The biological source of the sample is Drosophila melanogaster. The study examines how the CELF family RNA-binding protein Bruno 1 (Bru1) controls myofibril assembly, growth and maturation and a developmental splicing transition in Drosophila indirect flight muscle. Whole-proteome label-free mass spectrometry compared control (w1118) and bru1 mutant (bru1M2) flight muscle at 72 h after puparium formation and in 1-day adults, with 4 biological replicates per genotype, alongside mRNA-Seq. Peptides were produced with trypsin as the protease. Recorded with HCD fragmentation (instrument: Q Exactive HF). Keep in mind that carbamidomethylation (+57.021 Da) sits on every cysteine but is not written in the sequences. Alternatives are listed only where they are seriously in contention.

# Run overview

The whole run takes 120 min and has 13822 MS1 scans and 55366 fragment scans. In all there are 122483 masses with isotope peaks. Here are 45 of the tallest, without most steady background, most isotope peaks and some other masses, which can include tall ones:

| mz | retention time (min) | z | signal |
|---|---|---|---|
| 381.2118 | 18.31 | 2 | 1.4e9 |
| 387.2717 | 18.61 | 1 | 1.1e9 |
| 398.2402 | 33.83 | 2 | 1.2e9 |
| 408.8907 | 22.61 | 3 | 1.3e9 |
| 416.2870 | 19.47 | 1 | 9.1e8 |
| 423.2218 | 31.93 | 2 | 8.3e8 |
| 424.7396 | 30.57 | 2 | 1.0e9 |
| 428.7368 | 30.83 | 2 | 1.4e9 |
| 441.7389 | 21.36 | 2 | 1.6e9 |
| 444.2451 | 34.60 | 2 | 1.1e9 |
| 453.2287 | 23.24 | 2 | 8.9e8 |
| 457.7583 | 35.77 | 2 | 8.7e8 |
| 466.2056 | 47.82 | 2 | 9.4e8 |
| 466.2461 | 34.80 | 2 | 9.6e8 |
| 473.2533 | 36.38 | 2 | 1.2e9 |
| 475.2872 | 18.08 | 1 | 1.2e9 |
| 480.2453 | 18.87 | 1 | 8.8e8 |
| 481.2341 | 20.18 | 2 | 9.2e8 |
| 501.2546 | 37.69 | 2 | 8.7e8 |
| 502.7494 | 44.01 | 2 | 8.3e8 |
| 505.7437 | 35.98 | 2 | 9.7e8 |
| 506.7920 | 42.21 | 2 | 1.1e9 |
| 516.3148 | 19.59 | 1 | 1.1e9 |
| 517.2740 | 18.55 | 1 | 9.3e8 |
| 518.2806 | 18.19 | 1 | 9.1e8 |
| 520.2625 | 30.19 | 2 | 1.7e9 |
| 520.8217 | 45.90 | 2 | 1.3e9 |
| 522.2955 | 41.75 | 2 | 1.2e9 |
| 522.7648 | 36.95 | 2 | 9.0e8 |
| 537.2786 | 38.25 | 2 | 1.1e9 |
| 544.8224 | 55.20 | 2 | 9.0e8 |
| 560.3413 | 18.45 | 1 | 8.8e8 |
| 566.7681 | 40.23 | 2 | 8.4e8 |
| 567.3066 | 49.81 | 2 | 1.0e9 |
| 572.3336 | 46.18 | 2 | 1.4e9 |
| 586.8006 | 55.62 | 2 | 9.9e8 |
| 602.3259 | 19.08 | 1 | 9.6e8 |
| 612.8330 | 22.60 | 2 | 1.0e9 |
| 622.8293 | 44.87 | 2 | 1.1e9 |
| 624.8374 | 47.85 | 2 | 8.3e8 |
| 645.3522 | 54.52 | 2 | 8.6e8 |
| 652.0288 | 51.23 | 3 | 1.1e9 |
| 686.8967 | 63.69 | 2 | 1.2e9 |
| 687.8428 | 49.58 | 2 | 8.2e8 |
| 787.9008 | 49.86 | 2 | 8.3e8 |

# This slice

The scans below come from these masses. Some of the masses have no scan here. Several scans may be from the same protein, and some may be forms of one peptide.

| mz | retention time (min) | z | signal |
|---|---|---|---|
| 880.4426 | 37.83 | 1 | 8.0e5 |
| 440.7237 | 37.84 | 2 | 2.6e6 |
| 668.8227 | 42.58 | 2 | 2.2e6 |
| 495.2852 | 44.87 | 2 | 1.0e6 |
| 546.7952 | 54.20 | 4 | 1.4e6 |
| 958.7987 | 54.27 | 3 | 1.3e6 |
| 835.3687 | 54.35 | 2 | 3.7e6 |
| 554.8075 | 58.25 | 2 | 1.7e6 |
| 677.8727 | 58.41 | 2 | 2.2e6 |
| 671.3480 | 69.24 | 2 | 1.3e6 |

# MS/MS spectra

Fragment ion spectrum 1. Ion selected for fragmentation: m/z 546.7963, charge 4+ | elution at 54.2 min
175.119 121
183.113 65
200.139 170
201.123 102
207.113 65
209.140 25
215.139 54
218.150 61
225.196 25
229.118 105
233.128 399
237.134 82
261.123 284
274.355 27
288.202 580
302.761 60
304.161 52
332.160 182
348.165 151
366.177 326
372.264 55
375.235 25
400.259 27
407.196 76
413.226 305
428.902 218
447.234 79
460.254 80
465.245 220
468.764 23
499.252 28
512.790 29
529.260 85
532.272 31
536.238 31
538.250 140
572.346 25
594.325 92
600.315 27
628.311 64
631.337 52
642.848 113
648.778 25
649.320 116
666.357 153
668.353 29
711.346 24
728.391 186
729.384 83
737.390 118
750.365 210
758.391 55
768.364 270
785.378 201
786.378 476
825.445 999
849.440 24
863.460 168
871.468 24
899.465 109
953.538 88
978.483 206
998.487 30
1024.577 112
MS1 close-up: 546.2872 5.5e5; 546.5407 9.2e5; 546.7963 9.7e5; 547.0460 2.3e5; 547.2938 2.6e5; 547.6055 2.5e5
Annotated peaks: y1 175.119, y2 288.202, y4 532.272, y5 631.337, y6 728.391, y7 825.445, y7++ 413.226, y8 953.538, y9 1024.577, y9++ 512.790, y10++ 594.325, y11++ 642.848, y11+++ 428.902, b2 229.118, b3 366.177, b4 465.245, b4++ 233.128, b5 628.311, b7 786.378, b8 899.465, y8-NH3++ 468.764, b3-H2O 348.165, b4-H2O 447.234, b6-H2O 711.346, b7-H2O 768.364, a2 201.123, a5 600.315, a8 871.468, int(AK) 200.139, int(VH-CO) 209.140, int(VH) 237.134, int(PY) 261.123, int(PYA) 332.160, int(PYAK) 460.254, int(PPVED) 538.250
Putative IDs:
- EVHVYTGIPYAKPPVEDLR via the M+1 peak (confident)
Protein: Acetylcholinesterase (Ace, P07140)

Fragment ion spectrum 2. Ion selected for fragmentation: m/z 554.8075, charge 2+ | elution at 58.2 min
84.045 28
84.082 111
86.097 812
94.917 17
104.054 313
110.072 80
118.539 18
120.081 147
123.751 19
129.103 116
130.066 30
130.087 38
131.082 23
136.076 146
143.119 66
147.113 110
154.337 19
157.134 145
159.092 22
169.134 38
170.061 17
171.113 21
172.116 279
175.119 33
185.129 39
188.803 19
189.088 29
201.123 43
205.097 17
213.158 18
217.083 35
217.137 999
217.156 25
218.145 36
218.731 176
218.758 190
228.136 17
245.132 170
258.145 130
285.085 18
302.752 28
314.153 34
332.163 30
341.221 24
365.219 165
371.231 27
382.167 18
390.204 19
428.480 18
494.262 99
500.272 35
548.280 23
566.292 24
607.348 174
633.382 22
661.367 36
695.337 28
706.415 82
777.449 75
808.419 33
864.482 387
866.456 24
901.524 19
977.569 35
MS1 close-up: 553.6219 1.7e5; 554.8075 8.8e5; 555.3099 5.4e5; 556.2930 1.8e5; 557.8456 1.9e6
Annotated peaks: y1 147.113, y3 365.219, y4 494.262, y5 607.348, y6 706.415, y7 777.449, y8 864.482, y9 977.569, b2 245.132, b3 332.163, y1-H2O 129.103, y1-NH3 130.087, y2-NH3 201.123, b3-H2O 314.153, a2 217.137, int(AV-CO) 143.119, int(AV) 171.113, int(VI) 213.158, int(SAV) 258.145, int(LSAV) 371.231, int(IEF) 390.204, immonium E-H2O 84.045, immonium K-NH3 84.082, immonium L/I 86.097, immonium M 104.054, immonium F 120.081
Putative IDs:
- MLSAVIEFAK (confident)
Protein: Acetylcholinesterase (Ace, P07140)

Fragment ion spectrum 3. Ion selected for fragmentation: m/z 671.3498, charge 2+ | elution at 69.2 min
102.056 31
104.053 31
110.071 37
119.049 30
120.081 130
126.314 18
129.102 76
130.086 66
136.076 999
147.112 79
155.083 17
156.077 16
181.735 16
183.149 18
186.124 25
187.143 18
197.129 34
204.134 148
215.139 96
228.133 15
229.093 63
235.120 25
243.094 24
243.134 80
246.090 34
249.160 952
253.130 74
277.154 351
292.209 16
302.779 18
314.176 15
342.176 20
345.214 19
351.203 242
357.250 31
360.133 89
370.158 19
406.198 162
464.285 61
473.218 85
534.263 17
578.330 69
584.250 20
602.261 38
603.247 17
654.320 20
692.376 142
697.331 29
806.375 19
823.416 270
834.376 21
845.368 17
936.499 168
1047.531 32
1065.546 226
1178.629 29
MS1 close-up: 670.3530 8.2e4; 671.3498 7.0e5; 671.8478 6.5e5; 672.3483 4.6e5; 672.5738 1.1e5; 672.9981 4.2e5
Annotated peaks: y1 147.112, y2 204.134, y3 351.203, y4 464.285, y5 578.330, y6 692.376, y7 823.416, y8 936.499, y9 1065.546, y10 1178.629, b2 277.154, b3 406.198, y1-H2O 129.102, y1-NH3 130.086, y2-H2O 186.124, y7-NH3 806.375, y9-H2O 1047.531, a2 249.160, int(LE-CO) 215.139, int(NI) 228.133, int(NN) 229.093, int(LE) 243.134, int(MN) 246.090, int(NNI) 342.176, int(MNN) 360.133, int(IMNN) 473.218, immonium E 102.056, immonium M 104.053, immonium F 120.081, immonium Y 136.076
Putative IDs:
- YLEIMNNIFGK (confident)
Protein: Acetylcholinesterase (Ace, P07140)

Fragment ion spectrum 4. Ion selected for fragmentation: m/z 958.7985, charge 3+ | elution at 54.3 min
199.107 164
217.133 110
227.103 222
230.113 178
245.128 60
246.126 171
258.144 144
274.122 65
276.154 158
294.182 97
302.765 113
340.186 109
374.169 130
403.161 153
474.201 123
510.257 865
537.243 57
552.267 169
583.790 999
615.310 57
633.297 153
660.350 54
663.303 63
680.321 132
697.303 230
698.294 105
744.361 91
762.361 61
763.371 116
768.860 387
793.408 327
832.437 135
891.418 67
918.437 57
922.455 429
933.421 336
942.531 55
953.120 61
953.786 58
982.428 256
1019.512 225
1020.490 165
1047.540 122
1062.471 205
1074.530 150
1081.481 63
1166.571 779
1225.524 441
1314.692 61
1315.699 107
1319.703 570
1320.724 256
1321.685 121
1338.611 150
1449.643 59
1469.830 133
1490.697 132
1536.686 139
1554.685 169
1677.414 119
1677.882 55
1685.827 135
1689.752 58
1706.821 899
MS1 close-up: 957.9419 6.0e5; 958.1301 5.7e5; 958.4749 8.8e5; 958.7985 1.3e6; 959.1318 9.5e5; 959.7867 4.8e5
Annotated peaks: y11 1319.703, y11++ 660.350, y22+++ 832.437, b12 1338.611, b14 1554.685, b14-H2O 1536.686, b14-H2O++ 768.860
Putative IDs:
- MSCGKIENVFATTDFGIDRINEIDK via the M+1 peak (doubtful)
Protein: Beta galactosidase, isoform A (Gal, Q9VMJ5), if the peptide is right

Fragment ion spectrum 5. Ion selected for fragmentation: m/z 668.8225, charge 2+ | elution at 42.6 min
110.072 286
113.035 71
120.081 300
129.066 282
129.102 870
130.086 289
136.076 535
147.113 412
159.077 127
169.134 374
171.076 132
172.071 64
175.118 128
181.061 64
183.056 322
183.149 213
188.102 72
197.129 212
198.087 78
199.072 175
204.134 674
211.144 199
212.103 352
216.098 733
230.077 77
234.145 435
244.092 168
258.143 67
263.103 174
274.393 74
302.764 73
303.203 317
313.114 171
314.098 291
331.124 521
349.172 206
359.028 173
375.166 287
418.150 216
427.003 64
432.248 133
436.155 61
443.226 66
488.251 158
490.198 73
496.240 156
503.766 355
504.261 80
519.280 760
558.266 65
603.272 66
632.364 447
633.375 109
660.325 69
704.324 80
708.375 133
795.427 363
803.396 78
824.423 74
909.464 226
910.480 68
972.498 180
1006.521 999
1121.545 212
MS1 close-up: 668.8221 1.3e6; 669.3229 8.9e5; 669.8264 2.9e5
Annotated peaks: y1 147.113, y2 204.134, y3 303.203, y4 432.248, y5 519.280, y6 632.364, y7 795.427, y8 909.464, y9 1006.521, y9++ 503.766, y10 1121.545, b2 216.098, b3 331.124, y1-H2O 129.102, y1-NH3 130.086, b2-H2O 198.087, b2-NH3 199.072, b3-H2O 313.114, b3-NH3 314.098, a2 188.102, int(PN) 212.103, int(ND) 230.077, int(PNY) 375.166, int(PNYI) 488.251, int(DPNY) 490.198, int(PNYISE) 704.324, immonium Y 136.076
Putative IDs:
- TNDPNYISEVGK (confident)
Protein: Beta galactosidase, isoform A (Gal, Q9VMJ5)

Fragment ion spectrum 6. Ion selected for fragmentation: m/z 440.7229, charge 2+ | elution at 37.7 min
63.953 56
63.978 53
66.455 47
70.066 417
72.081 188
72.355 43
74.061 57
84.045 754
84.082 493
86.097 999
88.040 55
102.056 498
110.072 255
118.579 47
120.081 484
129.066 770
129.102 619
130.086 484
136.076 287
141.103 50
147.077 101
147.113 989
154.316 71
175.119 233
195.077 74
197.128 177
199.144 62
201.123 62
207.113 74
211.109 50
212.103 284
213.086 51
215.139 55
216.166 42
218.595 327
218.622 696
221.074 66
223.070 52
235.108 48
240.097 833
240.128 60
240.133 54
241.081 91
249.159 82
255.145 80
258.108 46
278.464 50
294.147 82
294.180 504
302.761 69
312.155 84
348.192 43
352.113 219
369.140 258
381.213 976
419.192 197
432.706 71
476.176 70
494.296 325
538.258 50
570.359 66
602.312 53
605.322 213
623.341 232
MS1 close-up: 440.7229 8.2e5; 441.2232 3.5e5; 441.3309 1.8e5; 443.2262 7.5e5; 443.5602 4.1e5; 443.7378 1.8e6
Annotated peaks: y1 147.113, y2 294.180, y3 381.213, y4 494.296, y5 623.341, b2 258.108, y1-H2O 129.102, y1-NH3 130.086, y5-H2O 605.322, b2-H2O 240.097, b2-NH3 241.081, b3-H2O 369.140, a1 102.056, int(LS) 201.123, int(SF-CO) 207.113, int(SF) 235.108, int(LSF) 348.192, immonium E-H2O 84.045, immonium K-NH3 84.082, immonium L/I 86.097, immonium F 120.081
Putative IDs:
- EQELSFK (confident)
Protein: Coiled-coil-helix-coiled-coil-helix domain-containing protein 7 (Dmel\CG4186, Q9VPC2)

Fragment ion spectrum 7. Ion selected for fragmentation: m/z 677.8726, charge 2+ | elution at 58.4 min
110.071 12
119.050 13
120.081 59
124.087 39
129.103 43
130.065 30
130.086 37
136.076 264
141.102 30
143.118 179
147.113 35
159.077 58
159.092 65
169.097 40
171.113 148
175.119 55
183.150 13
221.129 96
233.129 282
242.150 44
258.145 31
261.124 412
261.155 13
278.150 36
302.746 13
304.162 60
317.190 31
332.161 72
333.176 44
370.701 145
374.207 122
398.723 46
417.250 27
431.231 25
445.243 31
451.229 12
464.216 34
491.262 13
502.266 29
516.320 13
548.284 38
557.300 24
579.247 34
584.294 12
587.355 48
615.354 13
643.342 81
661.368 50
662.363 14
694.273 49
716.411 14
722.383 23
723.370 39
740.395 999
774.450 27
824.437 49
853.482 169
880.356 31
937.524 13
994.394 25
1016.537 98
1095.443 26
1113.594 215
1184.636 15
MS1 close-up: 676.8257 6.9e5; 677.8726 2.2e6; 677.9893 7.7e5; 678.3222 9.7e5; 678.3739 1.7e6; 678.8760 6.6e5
Annotated peaks: y1 175.119, y2 304.162, y5 643.342, y6 740.395, y6++ 370.701, y7 853.482, y8 1016.537, y9 1113.594, y9++ 557.300, y10 1184.636, b2 171.113, b3 242.150, b5 502.266, b6 615.354, y6-H2O 722.383, y6-NH3 723.370, a2 143.118, a6 587.355, int(AP-CO) 141.102, int(AP) 169.097, int(PY-CO) 233.129, int(PY) 261.124, int(APY) 332.161, int(PYL) 374.207, int(IAPY) 445.243, immonium Y 136.076
Putative IDs:
- GIAPYLPPLEER (confident)
Protein: Coiled-coil-helix-coiled-coil-helix domain-containing protein 7 (Dmel\CG4186, Q9VPC2)

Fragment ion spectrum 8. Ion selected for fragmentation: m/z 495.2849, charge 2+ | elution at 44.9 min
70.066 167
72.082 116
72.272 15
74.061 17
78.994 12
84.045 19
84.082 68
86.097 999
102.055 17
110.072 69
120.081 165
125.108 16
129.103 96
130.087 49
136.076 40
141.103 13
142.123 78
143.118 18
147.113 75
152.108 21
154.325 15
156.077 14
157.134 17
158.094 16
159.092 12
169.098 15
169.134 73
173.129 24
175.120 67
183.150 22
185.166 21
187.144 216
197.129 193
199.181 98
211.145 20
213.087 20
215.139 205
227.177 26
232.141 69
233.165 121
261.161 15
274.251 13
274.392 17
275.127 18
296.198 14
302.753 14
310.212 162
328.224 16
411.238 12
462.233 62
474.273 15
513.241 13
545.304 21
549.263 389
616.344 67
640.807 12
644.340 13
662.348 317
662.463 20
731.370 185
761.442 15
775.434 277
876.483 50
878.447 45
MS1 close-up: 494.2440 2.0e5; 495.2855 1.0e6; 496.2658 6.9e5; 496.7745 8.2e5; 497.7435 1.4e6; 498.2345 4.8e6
Annotated peaks: y1 175.120, y2 232.141, y4 462.233, y5 549.263, y6 662.348, y7 775.434, y8 876.483, b2 215.139, b3 328.224, y1-NH3 158.094, y6-H2O 644.340, b2-H2O 197.129, b3-H2O 310.212, a2 187.144, int(LL-CO) 199.181, int(LL) 227.177, immonium T 74.061, immonium E-H2O 84.045, immonium L/I 86.097, immonium E 102.055
Putative IDs:
- LTLLSTEGR (confident)
Protein: Beta galactosidase, isoform A (Gal, Q9VMJ5)

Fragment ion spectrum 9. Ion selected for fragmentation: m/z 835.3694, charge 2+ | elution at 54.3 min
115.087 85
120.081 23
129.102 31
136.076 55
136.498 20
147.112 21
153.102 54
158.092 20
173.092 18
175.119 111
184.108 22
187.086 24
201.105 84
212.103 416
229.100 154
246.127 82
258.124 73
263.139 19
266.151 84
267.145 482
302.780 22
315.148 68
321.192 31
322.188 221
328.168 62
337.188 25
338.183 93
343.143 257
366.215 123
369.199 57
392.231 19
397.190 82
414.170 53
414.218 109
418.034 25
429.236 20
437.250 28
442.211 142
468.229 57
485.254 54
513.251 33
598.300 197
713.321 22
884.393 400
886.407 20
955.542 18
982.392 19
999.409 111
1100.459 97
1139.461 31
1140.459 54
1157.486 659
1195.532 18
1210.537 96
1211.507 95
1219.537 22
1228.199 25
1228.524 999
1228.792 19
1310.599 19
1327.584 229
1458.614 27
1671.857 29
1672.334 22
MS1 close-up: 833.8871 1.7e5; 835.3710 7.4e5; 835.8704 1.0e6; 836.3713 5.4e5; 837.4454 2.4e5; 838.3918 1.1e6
Annotated peaks: y1 175.119, y2 322.188, y4 598.300, y5 713.321, y7 884.393, y8 999.409, y9 1100.459, y10 1157.486, y11 1228.524, y12 1327.584, y13 1458.614, b3 212.103, b4 343.143, b5 442.211, b6 513.251, y1-NH3 158.092, y8-NH3 982.392, y10-H2O 1139.461, y10-NH3 1140.459, y11-NH3 1211.507, a3 184.108, a4 315.148, a5 414.218, a6 485.254, int(PM-CO) 201.105, int(PM) 229.100, int(PMV) 328.168, immonium F 120.081
Putative IDs:
- GGPMVAGTDGNDFEFR (confident)
Protein: Protein jagunal (jagn, Q7K1V5)

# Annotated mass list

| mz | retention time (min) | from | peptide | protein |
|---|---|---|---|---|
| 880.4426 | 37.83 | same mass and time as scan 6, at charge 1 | EQELSFK | Coiled-coil-helix-coiled-coil-helix domain-containing protein 7 (Q9VPC2) |
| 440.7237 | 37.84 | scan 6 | EQELSFK | Coiled-coil-helix-coiled-coil-helix domain-containing protein 7 (Q9VPC2) |
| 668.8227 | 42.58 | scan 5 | TNDPNYISEVGK | Gal |
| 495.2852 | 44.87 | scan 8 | LTLLSTEGR | Gal |
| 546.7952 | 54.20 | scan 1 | EVHVYTGIPYAKPPVEDLR via the M+1 peak | Ace |
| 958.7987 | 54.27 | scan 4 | MSCGKIENVFATTDFGIDRINEIDK via the M+1 peak (only a guess) | Gal, if the peptide is right |
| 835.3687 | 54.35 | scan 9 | GGPMVAGTDGNDFEFR | jagn |
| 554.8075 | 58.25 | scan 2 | MLSAVIEFAK | Ace |
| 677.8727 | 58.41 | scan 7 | GIAPYLPPLEER | Coiled-coil-helix-coiled-coil-helix domain-containing protein 7 (Q9VPC2) |
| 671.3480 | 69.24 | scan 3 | YLEIMNNIFGK | Ace |

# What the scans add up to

- Scans 1, 2 and 3: 3 peptides of Acetylcholinesterase (Ace, P07140). These scans cover residues 63-81, 431-441 and 547-556 of its 649 residues.
- Scans 5 and 8: 2 peptides of Beta galactosidase, isoform A (Gal, Q9VMJ5). These scans cover residues 164-175 and 403-411 of its 672 residues. Scan 4 may belong here too.
- Scans 6 and 7: 2 peptides of Coiled-coil-helix-coiled-coil-helix domain-containing protein 7 (Dmel\CG4186, Q9VPC2). These scans cover residues 16-22 and 59-70 of its 85 residues.